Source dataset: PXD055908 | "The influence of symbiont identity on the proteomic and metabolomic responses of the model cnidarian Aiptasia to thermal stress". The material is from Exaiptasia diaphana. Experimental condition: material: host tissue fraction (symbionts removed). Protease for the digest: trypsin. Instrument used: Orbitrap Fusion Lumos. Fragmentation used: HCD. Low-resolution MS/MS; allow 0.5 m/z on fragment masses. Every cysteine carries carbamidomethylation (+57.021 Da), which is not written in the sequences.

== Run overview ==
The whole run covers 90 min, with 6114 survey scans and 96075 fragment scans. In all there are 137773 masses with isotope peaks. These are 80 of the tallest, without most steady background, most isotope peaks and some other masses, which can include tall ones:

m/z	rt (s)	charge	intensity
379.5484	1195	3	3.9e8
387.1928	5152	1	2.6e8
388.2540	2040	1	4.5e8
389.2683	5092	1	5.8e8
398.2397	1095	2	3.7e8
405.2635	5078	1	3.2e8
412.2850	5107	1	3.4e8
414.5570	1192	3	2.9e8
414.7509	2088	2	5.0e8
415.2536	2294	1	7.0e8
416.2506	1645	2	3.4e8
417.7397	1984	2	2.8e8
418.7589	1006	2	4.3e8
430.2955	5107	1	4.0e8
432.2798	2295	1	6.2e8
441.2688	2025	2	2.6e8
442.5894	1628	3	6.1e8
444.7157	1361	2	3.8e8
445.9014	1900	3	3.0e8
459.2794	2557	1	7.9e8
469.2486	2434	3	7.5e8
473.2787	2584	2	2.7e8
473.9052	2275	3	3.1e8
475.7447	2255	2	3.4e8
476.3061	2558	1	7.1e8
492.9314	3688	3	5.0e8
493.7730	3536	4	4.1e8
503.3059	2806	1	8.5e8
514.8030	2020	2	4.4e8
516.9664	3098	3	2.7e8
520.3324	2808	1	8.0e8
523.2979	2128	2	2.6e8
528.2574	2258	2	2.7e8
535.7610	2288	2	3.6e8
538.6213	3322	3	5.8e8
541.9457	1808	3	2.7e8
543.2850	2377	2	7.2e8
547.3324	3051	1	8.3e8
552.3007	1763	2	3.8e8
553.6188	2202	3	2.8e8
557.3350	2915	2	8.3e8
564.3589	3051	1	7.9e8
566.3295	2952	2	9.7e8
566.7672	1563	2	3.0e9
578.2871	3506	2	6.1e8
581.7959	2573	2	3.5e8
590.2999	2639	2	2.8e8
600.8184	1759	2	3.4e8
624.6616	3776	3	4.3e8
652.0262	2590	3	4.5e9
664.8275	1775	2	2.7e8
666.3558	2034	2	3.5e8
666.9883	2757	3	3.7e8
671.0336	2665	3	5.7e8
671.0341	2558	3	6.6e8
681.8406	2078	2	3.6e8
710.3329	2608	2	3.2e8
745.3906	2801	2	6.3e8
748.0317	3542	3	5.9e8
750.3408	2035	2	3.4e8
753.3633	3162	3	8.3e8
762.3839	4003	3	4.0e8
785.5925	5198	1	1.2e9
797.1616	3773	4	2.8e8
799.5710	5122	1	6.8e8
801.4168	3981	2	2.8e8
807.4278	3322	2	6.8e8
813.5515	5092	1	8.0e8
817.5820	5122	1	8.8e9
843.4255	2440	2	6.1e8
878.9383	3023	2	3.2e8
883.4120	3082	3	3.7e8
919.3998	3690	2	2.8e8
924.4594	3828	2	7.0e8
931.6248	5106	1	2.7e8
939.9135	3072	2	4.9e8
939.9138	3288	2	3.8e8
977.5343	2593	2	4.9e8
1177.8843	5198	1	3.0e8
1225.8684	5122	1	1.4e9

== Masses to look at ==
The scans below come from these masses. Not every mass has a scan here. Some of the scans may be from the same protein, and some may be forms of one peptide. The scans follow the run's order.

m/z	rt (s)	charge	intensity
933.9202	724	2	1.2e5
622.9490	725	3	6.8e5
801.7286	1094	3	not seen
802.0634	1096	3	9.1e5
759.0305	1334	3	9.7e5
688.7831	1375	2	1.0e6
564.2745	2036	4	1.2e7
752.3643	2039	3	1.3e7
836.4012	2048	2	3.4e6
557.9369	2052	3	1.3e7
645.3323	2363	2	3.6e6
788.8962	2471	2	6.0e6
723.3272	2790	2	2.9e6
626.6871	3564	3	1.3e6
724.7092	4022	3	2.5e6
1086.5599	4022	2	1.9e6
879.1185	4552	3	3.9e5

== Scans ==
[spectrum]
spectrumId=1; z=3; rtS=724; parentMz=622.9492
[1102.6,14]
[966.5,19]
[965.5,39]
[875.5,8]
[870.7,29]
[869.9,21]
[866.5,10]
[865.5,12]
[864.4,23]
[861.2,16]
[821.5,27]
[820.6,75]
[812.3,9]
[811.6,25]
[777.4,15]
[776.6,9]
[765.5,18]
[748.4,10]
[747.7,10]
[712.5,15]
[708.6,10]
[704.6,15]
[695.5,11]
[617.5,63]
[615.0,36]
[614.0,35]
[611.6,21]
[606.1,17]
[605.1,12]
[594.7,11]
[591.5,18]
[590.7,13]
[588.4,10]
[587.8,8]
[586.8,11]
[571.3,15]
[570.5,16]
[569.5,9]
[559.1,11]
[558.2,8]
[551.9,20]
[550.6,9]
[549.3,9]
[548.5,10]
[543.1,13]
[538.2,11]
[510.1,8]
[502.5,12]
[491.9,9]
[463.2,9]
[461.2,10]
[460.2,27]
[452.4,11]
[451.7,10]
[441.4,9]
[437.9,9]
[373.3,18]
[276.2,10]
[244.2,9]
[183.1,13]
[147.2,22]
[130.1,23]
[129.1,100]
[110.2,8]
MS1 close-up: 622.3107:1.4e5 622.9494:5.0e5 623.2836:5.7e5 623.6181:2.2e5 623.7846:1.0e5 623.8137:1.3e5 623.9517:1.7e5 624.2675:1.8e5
Fragment matches: y1+ +K at 147.2 | y2+ +E at 276.2 | y3+ +P at 373.3 | y4+ +S at 460.2 | y7+ +DSD at 777.4 | y8+ +S at 864.4 | y9+ +T at 965.5 | y10+ +H at 1102.6 | y10++ at 551.9 | y13++ +ASY at 712.5 | y15++ +SE at 820.6 | y16++ +V at 869.9 | b7+ at 765.5 | b9++ +HT at 502.5 | b13++ at 704.6 | y1-H2O+ at 129.1 | b13-H2O++ at 695.5 | b8++ or y12+++ at 451.7 | b16++ or y16-H2O++ at 861.2 | imm H at 110.2 | y4+ isotope at 461.2 | y8+ isotope at 865.5 | y9+ isotope at 966.5
Possible identities:
1. KVSEASYHTSDSDSPEK (confidence 0.99)
Protein: START domain-containing protein (A0A913YAM3)

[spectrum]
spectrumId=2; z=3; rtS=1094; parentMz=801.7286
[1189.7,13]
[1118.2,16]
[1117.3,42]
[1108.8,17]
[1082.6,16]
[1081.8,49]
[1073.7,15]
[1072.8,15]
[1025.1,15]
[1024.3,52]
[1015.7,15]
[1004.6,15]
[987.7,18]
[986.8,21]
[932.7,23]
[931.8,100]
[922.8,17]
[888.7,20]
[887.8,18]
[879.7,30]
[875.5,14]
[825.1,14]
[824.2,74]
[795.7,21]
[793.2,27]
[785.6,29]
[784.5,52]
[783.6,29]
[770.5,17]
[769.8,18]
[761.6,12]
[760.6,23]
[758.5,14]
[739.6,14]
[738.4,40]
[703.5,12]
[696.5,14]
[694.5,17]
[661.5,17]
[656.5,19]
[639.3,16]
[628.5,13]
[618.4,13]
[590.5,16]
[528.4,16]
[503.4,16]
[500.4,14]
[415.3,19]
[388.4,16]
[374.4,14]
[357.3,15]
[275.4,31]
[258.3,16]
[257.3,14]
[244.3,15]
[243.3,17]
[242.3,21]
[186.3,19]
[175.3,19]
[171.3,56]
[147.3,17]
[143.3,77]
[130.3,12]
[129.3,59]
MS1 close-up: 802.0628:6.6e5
Fragment matches: y1+ +K at 147.3 | y2+ +K at 275.4 | y3+ +V at 374.4 | y4+ +E at 503.4 | y5+ +S at 590.5 | y6+ +A at 661.5 | y7+ +V at 760.6 | y8+ +D at 875.5 | y9+ +E at 1004.6 | y11+ +GK at 1189.7 | y12++ +S at 639.3 | y15++ +GQQ at 795.7 | y16++ +G at 824.2 | y18++ +SQ at 931.8 | y20++ +GQ at 1024.3 | y21++ +D at 1081.8 | y22++ +A at 1117.3 | b2+ +GL at 171.3 | b3+ +A at 242.3 | b4+ +D at 357.3 | y1-H2O+ at 129.3 | y2-H2O+ at 257.3 | y2-NH3+ at 258.3 | a2+ at 143.3 | y19-H2O++ or y9-H2O+ at 986.8 | y7+ isotope at 761.6
Possible identities:
1. GLADGQSQGGQQSGKEDVASEVKK (confidence 0.99)
Protein: peptidylprolyl isomerase (A0A913YCR6)

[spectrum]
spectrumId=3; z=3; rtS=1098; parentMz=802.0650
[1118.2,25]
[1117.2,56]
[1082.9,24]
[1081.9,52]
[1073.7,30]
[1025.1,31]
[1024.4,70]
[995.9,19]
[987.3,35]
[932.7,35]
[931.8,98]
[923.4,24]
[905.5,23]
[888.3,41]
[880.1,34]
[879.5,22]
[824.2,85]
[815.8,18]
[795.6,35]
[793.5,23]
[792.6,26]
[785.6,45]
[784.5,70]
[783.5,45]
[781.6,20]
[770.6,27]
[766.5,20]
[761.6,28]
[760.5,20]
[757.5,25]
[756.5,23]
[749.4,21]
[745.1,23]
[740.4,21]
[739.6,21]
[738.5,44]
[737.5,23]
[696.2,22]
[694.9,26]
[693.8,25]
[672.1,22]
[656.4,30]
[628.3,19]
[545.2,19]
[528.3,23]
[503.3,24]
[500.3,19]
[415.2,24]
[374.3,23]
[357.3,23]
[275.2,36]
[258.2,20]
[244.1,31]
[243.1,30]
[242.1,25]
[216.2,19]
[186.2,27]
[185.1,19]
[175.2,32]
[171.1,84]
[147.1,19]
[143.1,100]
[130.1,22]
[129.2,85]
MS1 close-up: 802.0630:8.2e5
Fragment matches: y1+ +K at 147.1 | y2+ +K at 275.2 | y3+ +V at 374.3 | y4+ +E at 503.3 | y7+ +VAS at 760.5 | y15++ at 795.6 | y16++ +G at 824.2 | y17++ +Q at 888.3 | y18++ +S at 931.8 | y19++ +Q at 995.9 | y20++ +G at 1024.4 | y21++ +D at 1081.9 | y22++ +A at 1117.2 | b2+ +GL at 171.1 | b3+ +A at 242.1 | b8+ at 757.5 | y1-H2O+ at 129.2 | y2-NH3+ at 258.2 | b8-NH3+ at 740.4 | a2+ at 143.1 | b4+ or y3-NH3+ at 357.3
Possible identities:
1. GLADGQSQGGQQSGKEDVASEVKK at M+1 (confidence 0.98)
Protein: peptidylprolyl isomerase (A0A913YCR6)

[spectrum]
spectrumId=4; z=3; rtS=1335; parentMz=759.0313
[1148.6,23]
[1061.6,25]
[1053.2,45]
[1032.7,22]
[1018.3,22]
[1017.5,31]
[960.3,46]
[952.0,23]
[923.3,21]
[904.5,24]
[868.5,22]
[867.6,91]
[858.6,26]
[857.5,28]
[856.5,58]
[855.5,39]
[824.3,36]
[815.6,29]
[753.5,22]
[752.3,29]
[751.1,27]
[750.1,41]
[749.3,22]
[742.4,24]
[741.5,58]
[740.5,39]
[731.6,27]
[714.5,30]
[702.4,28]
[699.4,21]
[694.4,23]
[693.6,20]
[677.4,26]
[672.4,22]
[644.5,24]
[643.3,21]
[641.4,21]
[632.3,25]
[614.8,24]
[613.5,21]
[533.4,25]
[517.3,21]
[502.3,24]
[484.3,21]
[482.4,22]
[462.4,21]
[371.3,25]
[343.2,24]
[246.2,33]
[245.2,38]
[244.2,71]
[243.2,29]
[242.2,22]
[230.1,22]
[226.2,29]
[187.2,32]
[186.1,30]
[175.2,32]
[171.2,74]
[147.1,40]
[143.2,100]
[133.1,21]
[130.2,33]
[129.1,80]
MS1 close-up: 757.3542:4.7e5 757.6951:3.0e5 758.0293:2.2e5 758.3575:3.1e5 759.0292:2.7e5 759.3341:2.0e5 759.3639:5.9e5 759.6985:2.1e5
Against scan 2, the neutral mass is about 128.09 Da lighter. Shared peaks include that scan's b2+, b3+ and y1+. Moved by the same mass, divided by the ion's charge: that scan's y5+ to 462.4 (y4+ here), y6+ to 533.4 (y5+ here), y7+ to 632.3 (y6+ here), y11+ to 1061.6 (y10+ here), y15++ to 731.6 (y14++ here).
Fragment matches: y1+ +K at 147.1 | y4+ +SEV at 462.4 | y5+ +A at 533.4 | y6+ +V at 632.3 | y10+ at 1061.6 | y11+ +S at 1148.6 | y14++ +GQQ at 731.6 | y16++ +QG at 824.3 | y17++ +S at 867.6 | y19++ +GQ at 960.3 | y20++ +D at 1017.5 | y21++ +A at 1053.2 | b2+ +GL at 171.2 | b3+ +A at 242.2 | y1-H2O+ at 129.1 | a2+ at 143.2 | y22+++ or b8-NH3+ at 740.5
Possible identities:
1. GLADGQSQGGQQSGKEDVASEVK (confidence 0.99)
Protein: peptidylprolyl isomerase (A0A913YCR6)

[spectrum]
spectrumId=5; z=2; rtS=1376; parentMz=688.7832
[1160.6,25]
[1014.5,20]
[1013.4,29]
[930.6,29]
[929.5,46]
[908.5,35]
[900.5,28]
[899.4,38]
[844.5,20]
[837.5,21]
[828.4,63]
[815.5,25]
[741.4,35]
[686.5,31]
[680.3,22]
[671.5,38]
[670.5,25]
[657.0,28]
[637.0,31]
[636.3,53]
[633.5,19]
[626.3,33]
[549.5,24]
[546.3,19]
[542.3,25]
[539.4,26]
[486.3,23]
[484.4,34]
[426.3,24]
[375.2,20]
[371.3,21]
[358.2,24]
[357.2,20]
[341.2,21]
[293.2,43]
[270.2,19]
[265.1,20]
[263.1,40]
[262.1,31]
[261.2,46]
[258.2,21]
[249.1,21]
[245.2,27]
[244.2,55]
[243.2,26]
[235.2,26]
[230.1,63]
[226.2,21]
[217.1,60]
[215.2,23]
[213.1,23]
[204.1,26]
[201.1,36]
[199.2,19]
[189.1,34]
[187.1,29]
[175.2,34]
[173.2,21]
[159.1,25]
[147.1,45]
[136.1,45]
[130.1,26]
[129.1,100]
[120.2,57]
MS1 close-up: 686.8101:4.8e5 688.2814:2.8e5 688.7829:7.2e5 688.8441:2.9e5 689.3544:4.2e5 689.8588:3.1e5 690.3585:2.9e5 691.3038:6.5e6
Fragment matches: y1+ +K at 147.1 | y2+ +G at 204.1 | y3+ +G at 261.2 | y5+ +YD at 539.4 | y6+ +S at 626.3 | y7+ +D at 741.4 | y7++ at 371.3 | y8+ +S at 828.4 | y9+ +A at 899.4 | y10+ +N at 1013.4 | y11+ +F at 1160.6 | b2+ +SE at 217.1 | b6+ at 636.3 | y1-H2O+ at 129.1 | y2-NH3+ at 187.1 | y3-H2O+ at 243.2 | y4-H2O+ at 358.2 | b2-H2O+ at 199.2 | a2+ at 189.1 | imm F at 120.2 | imm Y at 136.1 | y10+ isotope at 1014.5
Possible identities:
1. SEFNASDSYDGGK (confidence 0.99)
Protein: peptidylprolyl isomerase (A0A913YCR6)

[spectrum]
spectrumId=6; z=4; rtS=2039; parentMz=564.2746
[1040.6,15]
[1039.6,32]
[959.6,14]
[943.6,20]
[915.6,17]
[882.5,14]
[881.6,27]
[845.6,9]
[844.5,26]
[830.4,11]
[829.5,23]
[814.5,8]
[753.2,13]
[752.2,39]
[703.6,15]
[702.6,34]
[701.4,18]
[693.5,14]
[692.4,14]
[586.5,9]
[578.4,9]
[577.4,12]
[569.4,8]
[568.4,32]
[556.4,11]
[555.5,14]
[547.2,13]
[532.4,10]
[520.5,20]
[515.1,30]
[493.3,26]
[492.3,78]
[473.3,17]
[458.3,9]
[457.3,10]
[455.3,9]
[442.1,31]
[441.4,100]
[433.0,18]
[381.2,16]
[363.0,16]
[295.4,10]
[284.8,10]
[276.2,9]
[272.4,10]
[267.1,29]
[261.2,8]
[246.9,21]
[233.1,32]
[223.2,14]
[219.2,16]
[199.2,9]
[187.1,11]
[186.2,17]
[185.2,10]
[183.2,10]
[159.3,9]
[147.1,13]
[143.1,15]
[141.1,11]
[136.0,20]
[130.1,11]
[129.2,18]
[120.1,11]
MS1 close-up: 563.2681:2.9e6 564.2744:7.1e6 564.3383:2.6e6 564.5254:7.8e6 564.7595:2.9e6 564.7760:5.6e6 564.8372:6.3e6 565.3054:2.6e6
Fragment matches: y1+ +K at 147.1 | y2+ +E at 276.2 | y6+ at 692.4 | y7+ +H at 829.5 | y9+ +PI at 1039.6 | y9++ at 520.5 | y10++ +N at 577.4 | y12++ +SY at 702.6 | y13++ +V at 752.2 | b2+ +HE at 267.1 | b4+ +PQ at 492.3 | b4++ at 246.9 | b5++ +P at 295.4 | y1-H2O+ at 129.2 | y10-H2O++ at 568.4 | imm Y at 136.0 | b4+ isotope at 493.3 | y7+ isotope at 830.4 | y9+ isotope at 1040.6
Possible identities:
1. HEPQPYVSYNPIHSSEIEK (confidence 0.99)
Protein: START domain-containing protein (A0A913YAM3)

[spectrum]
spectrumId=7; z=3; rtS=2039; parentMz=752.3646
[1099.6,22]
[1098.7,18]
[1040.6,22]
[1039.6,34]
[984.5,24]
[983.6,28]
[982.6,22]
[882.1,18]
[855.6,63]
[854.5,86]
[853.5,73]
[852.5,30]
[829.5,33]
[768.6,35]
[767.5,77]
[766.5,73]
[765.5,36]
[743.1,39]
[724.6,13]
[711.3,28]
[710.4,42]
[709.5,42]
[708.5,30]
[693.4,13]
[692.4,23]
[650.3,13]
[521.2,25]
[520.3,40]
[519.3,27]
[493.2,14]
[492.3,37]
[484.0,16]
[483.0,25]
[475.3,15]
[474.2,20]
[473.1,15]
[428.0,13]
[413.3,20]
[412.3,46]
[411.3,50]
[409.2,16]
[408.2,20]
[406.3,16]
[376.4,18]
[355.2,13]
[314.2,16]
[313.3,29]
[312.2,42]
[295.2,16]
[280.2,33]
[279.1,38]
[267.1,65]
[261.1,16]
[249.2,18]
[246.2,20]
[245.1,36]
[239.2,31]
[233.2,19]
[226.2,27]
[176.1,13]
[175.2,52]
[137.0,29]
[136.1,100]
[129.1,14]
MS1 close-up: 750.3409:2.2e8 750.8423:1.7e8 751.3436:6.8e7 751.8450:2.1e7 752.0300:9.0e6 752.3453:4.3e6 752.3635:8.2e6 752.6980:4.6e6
Fragment matches: y6+ at 692.4 | y7+ +H at 829.5 | y9+ +PI at 1039.6 | y9++ at 520.3 | y15++ at 882.1 | b2+ +HE at 267.1 | b4+ +PQ at 492.3 | b5++ +P at 295.2 | y1-H2O+ at 129.1 | b2-H2O+ at 249.2 | b4-H2O+ at 474.2 | a2+ at 239.2 | imm Y at 136.1 | b4+ isotope at 493.2 | y6+ isotope at 693.4 | y9+ isotope at 1040.6
Possible identities:
1. HEPQPYVSYNPIHSSEIEK at M+1 (confidence 0.75)
Protein: START domain-containing protein (A0A913YAM3), if the peptide is right

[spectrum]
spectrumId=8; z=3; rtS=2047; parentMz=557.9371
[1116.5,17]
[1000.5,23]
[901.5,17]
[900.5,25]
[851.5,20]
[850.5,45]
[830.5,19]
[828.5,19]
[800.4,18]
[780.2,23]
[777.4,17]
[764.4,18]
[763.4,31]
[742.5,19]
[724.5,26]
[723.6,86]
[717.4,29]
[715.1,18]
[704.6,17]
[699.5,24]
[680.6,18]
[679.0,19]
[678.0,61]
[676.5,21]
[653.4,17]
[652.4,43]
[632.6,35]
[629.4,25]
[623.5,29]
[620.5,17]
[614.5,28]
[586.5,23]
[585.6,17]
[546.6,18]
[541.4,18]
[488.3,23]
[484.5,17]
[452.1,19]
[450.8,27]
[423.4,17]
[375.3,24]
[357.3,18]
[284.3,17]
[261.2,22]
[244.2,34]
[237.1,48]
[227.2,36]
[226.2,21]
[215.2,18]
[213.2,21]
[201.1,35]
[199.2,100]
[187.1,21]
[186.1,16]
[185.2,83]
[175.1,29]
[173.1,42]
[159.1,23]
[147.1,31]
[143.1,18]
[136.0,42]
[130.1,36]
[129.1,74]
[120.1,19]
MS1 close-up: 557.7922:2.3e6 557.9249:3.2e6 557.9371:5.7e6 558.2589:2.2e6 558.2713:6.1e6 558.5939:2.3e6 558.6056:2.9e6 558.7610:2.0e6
Fragment matches: y1+ +K at 147.1 | y2+ +N at 261.2 | y5+ +DNW at 676.5 | y6+ +S at 763.4 | y7+ +H at 900.5 | y7++ at 450.8 | y9+ +SE at 1116.5 | y10++ +E at 623.5 | y12++ +SL at 723.6 | y13++ +L at 780.2 | b2+ +LL at 227.2 | y1-H2O+ at 129.1 | a2+ at 199.2 | imm W at 159.1 | y6+ isotope at 764.4 | y7+ isotope at 901.5
Possible identities:
1. LLSLESEHSDNWNK (confidence 0.99)
Protein: START domain-containing protein (A0A913YAM3)

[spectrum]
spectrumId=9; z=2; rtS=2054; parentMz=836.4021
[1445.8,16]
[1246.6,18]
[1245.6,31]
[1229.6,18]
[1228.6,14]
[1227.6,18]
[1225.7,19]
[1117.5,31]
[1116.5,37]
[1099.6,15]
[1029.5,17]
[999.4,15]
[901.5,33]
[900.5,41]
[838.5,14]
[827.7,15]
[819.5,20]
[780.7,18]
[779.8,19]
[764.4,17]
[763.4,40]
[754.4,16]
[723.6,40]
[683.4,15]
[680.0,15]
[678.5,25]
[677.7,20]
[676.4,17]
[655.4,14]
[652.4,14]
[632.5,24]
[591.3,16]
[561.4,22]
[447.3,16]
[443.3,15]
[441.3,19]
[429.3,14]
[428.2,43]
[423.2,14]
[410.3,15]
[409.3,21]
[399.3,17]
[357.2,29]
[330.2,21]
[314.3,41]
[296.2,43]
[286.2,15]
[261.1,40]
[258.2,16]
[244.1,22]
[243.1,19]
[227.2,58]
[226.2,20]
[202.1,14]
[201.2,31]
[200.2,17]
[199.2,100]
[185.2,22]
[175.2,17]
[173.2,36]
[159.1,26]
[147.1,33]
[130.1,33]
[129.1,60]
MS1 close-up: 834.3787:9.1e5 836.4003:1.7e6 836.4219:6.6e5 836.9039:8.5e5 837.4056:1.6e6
Same neutral mass as scan 8, at another charge and at about the same time. Recurring here: scan 8's y1+, y2+, y5+, y6+, y7+, y9+, y12++ and y13++.
Fragment matches: y1+ +K at 147.1 | y2+ +N at 261.1 | y3+ +W at 447.3 | y4+ +N at 561.4 | y5+ +D at 676.4 | y6+ +S at 763.4 | y7+ +H at 900.5 | y8+ +E at 1029.5 | y9+ +S at 1116.5 | y10+ +E at 1245.6 | y11++ +L at 680.0 | y12+ +S at 1445.8 | y12++ at 723.6 | y13++ +L at 779.8 | b2+ +LL at 227.2 | b3+ +S at 314.3 | b11+ at 1225.7 | y1-H2O+ at 129.1 | y2-H2O+ at 243.1 | y2-NH3+ at 244.1 | b3-H2O+ at 296.2 | b4-H2O+ at 409.3 | b7-H2O+ at 754.4 | a2+ at 199.2 | a3+ at 286.2 | a4+ at 399.3 | prec-H2O++ at 827.7 | imm W at 159.1 | y6+ isotope at 764.4 | y9+ isotope at 1117.5 | y10+ isotope at 1246.6
Possible identities:
1. LLSLESEHSDNWNK (confidence 0.99)
Protein: START domain-containing protein (A0A913YAM3)

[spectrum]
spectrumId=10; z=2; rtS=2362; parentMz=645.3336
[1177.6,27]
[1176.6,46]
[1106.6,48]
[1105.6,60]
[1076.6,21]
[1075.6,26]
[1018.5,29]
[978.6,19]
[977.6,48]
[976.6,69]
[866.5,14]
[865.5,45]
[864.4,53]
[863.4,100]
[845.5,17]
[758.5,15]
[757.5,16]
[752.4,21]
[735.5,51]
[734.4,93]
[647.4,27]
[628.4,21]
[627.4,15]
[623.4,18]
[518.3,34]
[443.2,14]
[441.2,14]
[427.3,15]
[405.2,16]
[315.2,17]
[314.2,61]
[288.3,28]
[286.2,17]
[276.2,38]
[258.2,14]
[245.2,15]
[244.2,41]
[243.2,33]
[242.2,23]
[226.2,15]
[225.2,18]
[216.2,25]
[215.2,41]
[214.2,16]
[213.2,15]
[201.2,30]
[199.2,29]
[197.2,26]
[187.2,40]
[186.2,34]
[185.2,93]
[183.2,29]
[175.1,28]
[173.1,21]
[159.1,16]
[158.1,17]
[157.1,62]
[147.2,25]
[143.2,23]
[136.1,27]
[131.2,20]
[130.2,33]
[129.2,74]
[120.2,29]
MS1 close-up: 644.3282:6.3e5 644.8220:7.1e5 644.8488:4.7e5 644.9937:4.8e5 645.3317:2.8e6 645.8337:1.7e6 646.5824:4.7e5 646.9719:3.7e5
Fragment matches: y1+ +R at 175.1 | y2+ +T at 276.2 | y3+ +E at 405.2 | y4+ +L at 518.3 | y5+ +E at 647.4 | y6+ +S at 734.4 | y7+ +E at 863.4 | y8+ +L at 976.6 | y9+ +E at 1105.6 | y10+ +A at 1176.6 | b2+ +IA at 185.2 | b3+ +E at 314.2 | b4+ +L at 427.3 | y2-H2O+ at 258.2 | a2+ at 157.1 | a3+ at 286.2 | y6+ isotope at 735.5 | y7+ isotope at 864.4 | y8+ isotope at 977.6 | y9+ isotope at 1106.6 | y10+ isotope at 1177.6
Possible identities:
1. IAELESELETR (confidence 0.99)
Protein: peptidylprolyl isomerase (A0A913YCR6)

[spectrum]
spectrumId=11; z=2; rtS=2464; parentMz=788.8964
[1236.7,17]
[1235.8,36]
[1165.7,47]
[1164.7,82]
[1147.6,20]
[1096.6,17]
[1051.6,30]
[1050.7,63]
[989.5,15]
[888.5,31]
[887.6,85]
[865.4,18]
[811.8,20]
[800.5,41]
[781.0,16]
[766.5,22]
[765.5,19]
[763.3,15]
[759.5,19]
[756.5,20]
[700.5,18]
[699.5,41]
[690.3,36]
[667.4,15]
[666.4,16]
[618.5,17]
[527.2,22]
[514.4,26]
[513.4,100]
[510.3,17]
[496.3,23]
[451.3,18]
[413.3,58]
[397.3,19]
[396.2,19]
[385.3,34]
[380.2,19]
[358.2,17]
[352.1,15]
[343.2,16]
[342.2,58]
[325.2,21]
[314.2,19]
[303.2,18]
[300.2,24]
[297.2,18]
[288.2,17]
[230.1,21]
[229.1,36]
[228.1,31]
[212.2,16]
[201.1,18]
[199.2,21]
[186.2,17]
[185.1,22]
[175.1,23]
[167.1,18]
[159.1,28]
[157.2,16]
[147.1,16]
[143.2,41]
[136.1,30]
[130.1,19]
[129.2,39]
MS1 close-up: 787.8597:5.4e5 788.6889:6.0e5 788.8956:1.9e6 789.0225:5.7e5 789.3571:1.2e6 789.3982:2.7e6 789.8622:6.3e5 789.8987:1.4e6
Fragment matches: y1+ +K at 147.1 | y2+ +R at 303.2 | y4+ +PI at 513.4 | y5+ +W at 699.5 | y6+ +T at 800.5 | y7+ +S at 887.6 | y8+ +Y at 1050.7 | y9+ +N at 1164.7 | y10+ +A at 1235.8 | y10++ at 618.5 | b2+ +(ac)-AN at 228.1 | b3+ +N at 342.2 | b4+ +A at 413.3 | b5+ +N at 527.2 | b6+ +Y at 690.3 | y1-H2O+ at 129.2 | y4-NH3+ at 496.3 | y9-NH3+ at 1147.6 | b3-NH3+ at 325.2 | b4-NH3+ at 396.2 | b5-NH3+ at 510.3 | a3+ at 314.2 | a4+ at 385.3 | imm Y at 136.1 | imm W at 159.1 | y4+ isotope at 514.4 | y5+ isotope at 700.5 | y7+ isotope at 888.5 | y8+ isotope at 1051.6 | y9+ isotope at 1165.7 | y10+ isotope at 1236.7
Possible identities:
1. (ac)-ANNANYSTWPIRK (confidence 0.99)
Protein: START domain-containing protein (A0A913YAM3)

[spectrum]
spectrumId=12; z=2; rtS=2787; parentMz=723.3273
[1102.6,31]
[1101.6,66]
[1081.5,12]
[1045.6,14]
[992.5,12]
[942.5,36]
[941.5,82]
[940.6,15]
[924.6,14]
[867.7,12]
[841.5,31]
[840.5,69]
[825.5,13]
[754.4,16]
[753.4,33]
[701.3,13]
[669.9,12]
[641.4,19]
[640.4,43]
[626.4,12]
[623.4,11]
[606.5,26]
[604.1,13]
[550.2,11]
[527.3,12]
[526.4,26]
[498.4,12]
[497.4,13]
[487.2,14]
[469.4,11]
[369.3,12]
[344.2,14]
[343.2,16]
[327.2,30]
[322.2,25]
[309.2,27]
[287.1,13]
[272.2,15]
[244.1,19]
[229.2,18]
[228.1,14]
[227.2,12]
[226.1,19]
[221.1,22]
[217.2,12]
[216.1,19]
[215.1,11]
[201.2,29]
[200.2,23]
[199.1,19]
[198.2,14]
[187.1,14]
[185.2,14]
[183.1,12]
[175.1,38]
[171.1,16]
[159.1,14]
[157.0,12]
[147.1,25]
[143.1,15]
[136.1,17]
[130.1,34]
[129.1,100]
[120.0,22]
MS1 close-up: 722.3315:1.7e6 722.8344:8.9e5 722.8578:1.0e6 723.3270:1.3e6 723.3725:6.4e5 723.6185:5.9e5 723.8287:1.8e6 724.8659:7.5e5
Fragment matches: y1+ +R at 175.1 | y2+ +F at 322.2 | y3+ +F at 469.4 | y4+ +G at 526.4 | y5+ +N at 640.4 | y6+ +L at 753.4 | y7+ +S at 840.5 | y8+ +T at 941.5 | y9+ +C at 1101.6 | b2+ +ES at 217.2 | y5-NH3+ at 623.4 | b2-H2O+ at 199.1 | b3-H2O+ at 327.2 | b4-H2O+ at 487.2 | imm F at 120.0 | y5+ isotope at 641.4 | y6+ isotope at 754.4 | y7+ isotope at 841.5 | y8+ isotope at 942.5 | y9+ isotope at 1102.6
Possible identities:
1. ESQCTSLNGFFR (confidence 0.99)
Protein: ShKT domain-containing protein (A0A913Y9L9)

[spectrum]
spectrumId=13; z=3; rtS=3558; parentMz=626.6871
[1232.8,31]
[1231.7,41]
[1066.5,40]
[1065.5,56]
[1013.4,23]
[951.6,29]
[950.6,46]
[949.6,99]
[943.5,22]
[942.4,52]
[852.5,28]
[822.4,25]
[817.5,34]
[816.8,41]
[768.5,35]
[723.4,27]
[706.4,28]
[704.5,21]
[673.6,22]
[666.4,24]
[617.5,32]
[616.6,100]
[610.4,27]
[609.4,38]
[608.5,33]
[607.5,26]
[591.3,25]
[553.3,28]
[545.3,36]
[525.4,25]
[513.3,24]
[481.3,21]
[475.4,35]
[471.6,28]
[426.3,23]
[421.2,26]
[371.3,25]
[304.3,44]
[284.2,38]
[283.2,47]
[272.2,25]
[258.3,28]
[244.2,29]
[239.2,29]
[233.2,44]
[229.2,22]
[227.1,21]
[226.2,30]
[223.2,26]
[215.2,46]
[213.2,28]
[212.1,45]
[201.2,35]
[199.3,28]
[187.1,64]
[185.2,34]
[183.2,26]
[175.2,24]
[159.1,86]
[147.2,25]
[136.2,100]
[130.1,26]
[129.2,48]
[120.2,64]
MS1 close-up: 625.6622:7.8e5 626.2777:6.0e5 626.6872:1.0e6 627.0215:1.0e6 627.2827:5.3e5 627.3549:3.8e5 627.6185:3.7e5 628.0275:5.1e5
Fragment matches: y1+ +K at 147.2 | y8+ at 852.5 | y9+ +P at 949.6 | y9++ at 475.4 | y12+ +PNA at 1231.7 | y12++ at 616.6 | b4+ at 421.2 | b16++ at 816.8 | y1-H2O+ at 129.2 | y2-NH3+ at 229.2 | y6-H2O+ at 706.4 | y12-H2O++ at 607.5 | a2+ at 223.2 | imm Y at 136.2 | y9+ isotope at 950.6 | y12+ isotope at 1232.8
Possible identities:
1. YSAVLIPNAPGALHDLVK (confidence 0.90)
Protein: Glutamine amidotransferase-like class 1 domain-containing protein 1 (A0A913X671)

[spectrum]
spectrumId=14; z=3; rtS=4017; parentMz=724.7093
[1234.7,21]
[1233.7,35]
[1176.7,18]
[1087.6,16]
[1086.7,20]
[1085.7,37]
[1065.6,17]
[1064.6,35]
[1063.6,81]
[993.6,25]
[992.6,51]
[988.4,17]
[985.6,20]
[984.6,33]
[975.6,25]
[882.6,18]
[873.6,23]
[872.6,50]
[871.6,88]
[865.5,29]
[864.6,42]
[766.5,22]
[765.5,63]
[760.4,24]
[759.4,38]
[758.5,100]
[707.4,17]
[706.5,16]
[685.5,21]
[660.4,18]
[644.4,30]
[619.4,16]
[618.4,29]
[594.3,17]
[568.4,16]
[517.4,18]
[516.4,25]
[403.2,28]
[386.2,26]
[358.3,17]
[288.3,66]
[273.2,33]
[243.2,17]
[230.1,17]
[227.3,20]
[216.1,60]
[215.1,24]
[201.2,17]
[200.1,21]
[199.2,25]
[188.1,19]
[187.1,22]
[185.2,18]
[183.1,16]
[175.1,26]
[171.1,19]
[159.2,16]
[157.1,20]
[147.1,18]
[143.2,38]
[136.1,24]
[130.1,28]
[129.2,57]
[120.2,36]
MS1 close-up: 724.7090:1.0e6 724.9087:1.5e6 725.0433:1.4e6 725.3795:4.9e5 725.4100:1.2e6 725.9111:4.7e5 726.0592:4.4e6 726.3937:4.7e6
Fragment matches: y1+ +R at 175.1 | y2+ +L at 288.3 | y3+ +D at 403.2 | y4+ +I at 516.4 | y5+ +Q at 644.4 | y6+ +N at 758.5 | y7+ +I at 871.6 | y8+ +I at 984.6 | y9+ +T at 1085.7 | b2+ +GV at 157.1 | b4+ +ND at 386.2 | b7+ +GLE at 685.5 | b10+ +SSE at 988.4 | a2+ at 129.2 | a3+ at 243.2 | a4+ at 358.3 | y6+ isotope at 759.4 | y7+ isotope at 872.6 | y8+ isotope at 985.6 | y9+ isotope at 1086.7
Possible identities:
1. GVNDGLESSEVTIINQIDLR (confidence 0.99)
Protein: START domain-containing protein (A0A913YAM3)

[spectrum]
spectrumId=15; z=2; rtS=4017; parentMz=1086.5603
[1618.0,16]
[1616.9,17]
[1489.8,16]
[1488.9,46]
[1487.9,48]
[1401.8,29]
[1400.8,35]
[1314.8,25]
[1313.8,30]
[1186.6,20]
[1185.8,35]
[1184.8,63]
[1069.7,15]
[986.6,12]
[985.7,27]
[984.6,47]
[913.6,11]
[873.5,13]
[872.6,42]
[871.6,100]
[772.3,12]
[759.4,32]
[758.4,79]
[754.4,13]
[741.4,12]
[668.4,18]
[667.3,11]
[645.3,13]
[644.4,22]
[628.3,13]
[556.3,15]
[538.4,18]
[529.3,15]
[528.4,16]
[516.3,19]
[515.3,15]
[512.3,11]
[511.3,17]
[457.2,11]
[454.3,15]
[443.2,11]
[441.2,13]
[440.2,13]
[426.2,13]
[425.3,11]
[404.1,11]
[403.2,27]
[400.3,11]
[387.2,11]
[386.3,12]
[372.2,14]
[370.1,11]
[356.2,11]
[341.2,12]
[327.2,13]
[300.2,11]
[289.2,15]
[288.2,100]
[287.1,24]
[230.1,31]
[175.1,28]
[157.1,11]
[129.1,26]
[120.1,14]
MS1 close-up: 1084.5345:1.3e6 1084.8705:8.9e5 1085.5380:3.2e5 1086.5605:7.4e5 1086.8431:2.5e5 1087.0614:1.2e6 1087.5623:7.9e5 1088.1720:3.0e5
The same neutral mass as scan 14, in a different charge state and at about the same time. Shared peaks include scan 14's y1+, y2+, y3+, y4+, y5+, y6+, y7+ and y8+.
Fragment matches: y1+ +R at 175.1 | y2+ +L at 288.2 | y3+ +D at 403.2 | y4+ +I at 516.3 | y5+ +Q at 644.4 | y6+ +N at 758.4 | y7+ +I at 871.6 | y8+ +I at 984.6 | y10+ +VT at 1184.8 | y11+ +E at 1313.8 | y12+ +S at 1400.8 | y13+ +S at 1487.9 | y14+ +E at 1616.9 | b2+ +GV at 157.1 | b4+ +ND at 386.3 | b5+ +G at 443.2 | b6+ +L at 556.3 | b8+ +ES at 772.3 | y6-NH3+ at 741.4 | b5-H2O+ at 425.3 | b5-NH3+ at 426.2 | b6-H2O+ at 538.4 | b7-H2O+ at 667.3 | b7-NH3+ at 668.4 | b8-H2O+ at 754.4 | a2+ at 129.1 | a6+ at 528.4 | y6+ isotope at 759.4 | y7+ isotope at 872.6 | y8+ isotope at 985.7 | y10+ isotope at 1185.8 | y11+ isotope at 1314.8 | y12+ isotope at 1401.8 | y13+ isotope at 1488.9 | y14+ isotope at 1618.0
Possible identities:
1. GVNDGLESSEVTIINQIDLR (confidence 0.99)
Protein: START domain-containing protein (A0A913YAM3)

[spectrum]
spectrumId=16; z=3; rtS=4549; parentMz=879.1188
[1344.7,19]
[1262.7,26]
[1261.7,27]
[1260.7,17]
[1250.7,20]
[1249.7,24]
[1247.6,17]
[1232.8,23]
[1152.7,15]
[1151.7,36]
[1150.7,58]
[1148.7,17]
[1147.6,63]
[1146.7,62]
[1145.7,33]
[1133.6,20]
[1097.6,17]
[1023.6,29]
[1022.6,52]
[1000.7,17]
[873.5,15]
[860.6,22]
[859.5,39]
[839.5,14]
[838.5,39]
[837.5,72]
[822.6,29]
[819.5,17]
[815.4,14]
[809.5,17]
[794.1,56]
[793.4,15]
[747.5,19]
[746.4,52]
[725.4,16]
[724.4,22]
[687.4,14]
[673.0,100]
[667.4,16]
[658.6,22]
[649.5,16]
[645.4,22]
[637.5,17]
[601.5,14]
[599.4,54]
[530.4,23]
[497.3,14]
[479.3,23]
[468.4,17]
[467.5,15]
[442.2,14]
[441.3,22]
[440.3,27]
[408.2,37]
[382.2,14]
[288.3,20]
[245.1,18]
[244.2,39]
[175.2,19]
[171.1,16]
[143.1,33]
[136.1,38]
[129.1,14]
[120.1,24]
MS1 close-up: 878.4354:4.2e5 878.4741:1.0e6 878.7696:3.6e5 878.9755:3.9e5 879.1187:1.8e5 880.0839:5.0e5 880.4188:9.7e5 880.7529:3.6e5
Fragment matches: y1+ +R at 175.2 | y2+ +L at 288.3 | y4+ +LE at 530.4 | y5+ +D at 645.4 | y6+ +T at 746.4 | y7+ +L at 859.5 | y8+ +Y at 1022.6 | y9+ +Q at 1150.7 | y10+ +V at 1249.7 | b6+ at 667.4 | b7+ +G at 724.4 | b8+ +I at 837.5 | b10+ +PY at 1097.6 | b12++ +M(ox)A at 658.6 | y9-NH3+ at 1133.6 | y12-H2O++ at 687.4 | b8-H2O+ at 819.5 | a8+ at 809.5 | b12-H2O++ or b6-H2O+ at 649.5 | prec-H2O+++ at 873.5 | imm Y at 136.1 | y6+ isotope at 747.5 | b8+ isotope at 838.5 | y7+ isotope at 860.6 | y8+ isotope at 1023.6 | y9+ isotope at 1151.7 | y10+ isotope at 1250.7
Possible identities:
1. TVSHLEGIPYM(ox)AAVQYLTDLELR (confidence 0.99)
Protein: START domain-containing protein (A0A913YAM3)

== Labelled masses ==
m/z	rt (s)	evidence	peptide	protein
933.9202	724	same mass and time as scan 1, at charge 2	KVSEASYHTSDSDSPEK	START domain-containing protein (A0A913YAM3)
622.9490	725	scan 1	KVSEASYHTSDSDSPEK	START domain-containing protein (A0A913YAM3)
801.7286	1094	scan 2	GLADGQSQGGQQSGKEDVASEVKK	peptidylprolyl isomerase (A0A913YCR6)
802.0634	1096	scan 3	GLADGQSQGGQQSGKEDVASEVKK at M+1	peptidylprolyl isomerase (A0A913YCR6)
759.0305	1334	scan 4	GLADGQSQGGQQSGKEDVASEVK	peptidylprolyl isomerase (A0A913YCR6)
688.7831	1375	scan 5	SEFNASDSYDGGK	peptidylprolyl isomerase (A0A913YCR6)
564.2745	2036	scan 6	HEPQPYVSYNPIHSSEIEK	START domain-containing protein (A0A913YAM3)
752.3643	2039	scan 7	HEPQPYVSYNPIHSSEIEK at M+1 (uncertain)	START domain-containing protein (A0A913YAM3), if the peptide is right
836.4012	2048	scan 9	LLSLESEHSDNWNK	START domain-containing protein (A0A913YAM3)
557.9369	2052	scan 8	LLSLESEHSDNWNK	START domain-containing protein (A0A913YAM3)
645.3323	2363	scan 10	IAELESELETR	peptidylprolyl isomerase (A0A913YCR6)
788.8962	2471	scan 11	(ac)-ANNANYSTWPIRK	START domain-containing protein (A0A913YAM3)
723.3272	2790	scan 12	ESQCTSLNGFFR	ShKT domain-containing protein (A0A913Y9L9)
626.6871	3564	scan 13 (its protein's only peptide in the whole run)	YSAVLIPNAPGALHDLVK	Glutamine amidotransferase-like class 1 domain-containing protein 1 (A0A913X671) (rests on one peptide)
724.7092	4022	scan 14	GVNDGLESSEVTIINQIDLR	START domain-containing protein (A0A913YAM3)
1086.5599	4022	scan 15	GVNDGLESSEVTIINQIDLR	START domain-containing protein (A0A913YAM3)
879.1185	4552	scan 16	TVSHLEGIPYM(ox)AAVQYLTDLELR	START domain-containing protein (A0A913YAM3)

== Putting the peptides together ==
- Scans 1, 6, 8, 9, 11, 14, 15 and 16: 6 peptides of START domain-containing protein (A0A913YAM3). These scans cover residues 2-14, 27-59, 84-106, 191-210 and 253-269 of its 284 residues. Scan 7 may belong here too.
- Scans 2, 3, 4, 5 and 10: 4 peptides of peptidylprolyl isomerase (A0A913YCR6). These scans cover residues 948-958, 1083-1106 and 1117-1129 of its 1442 residues.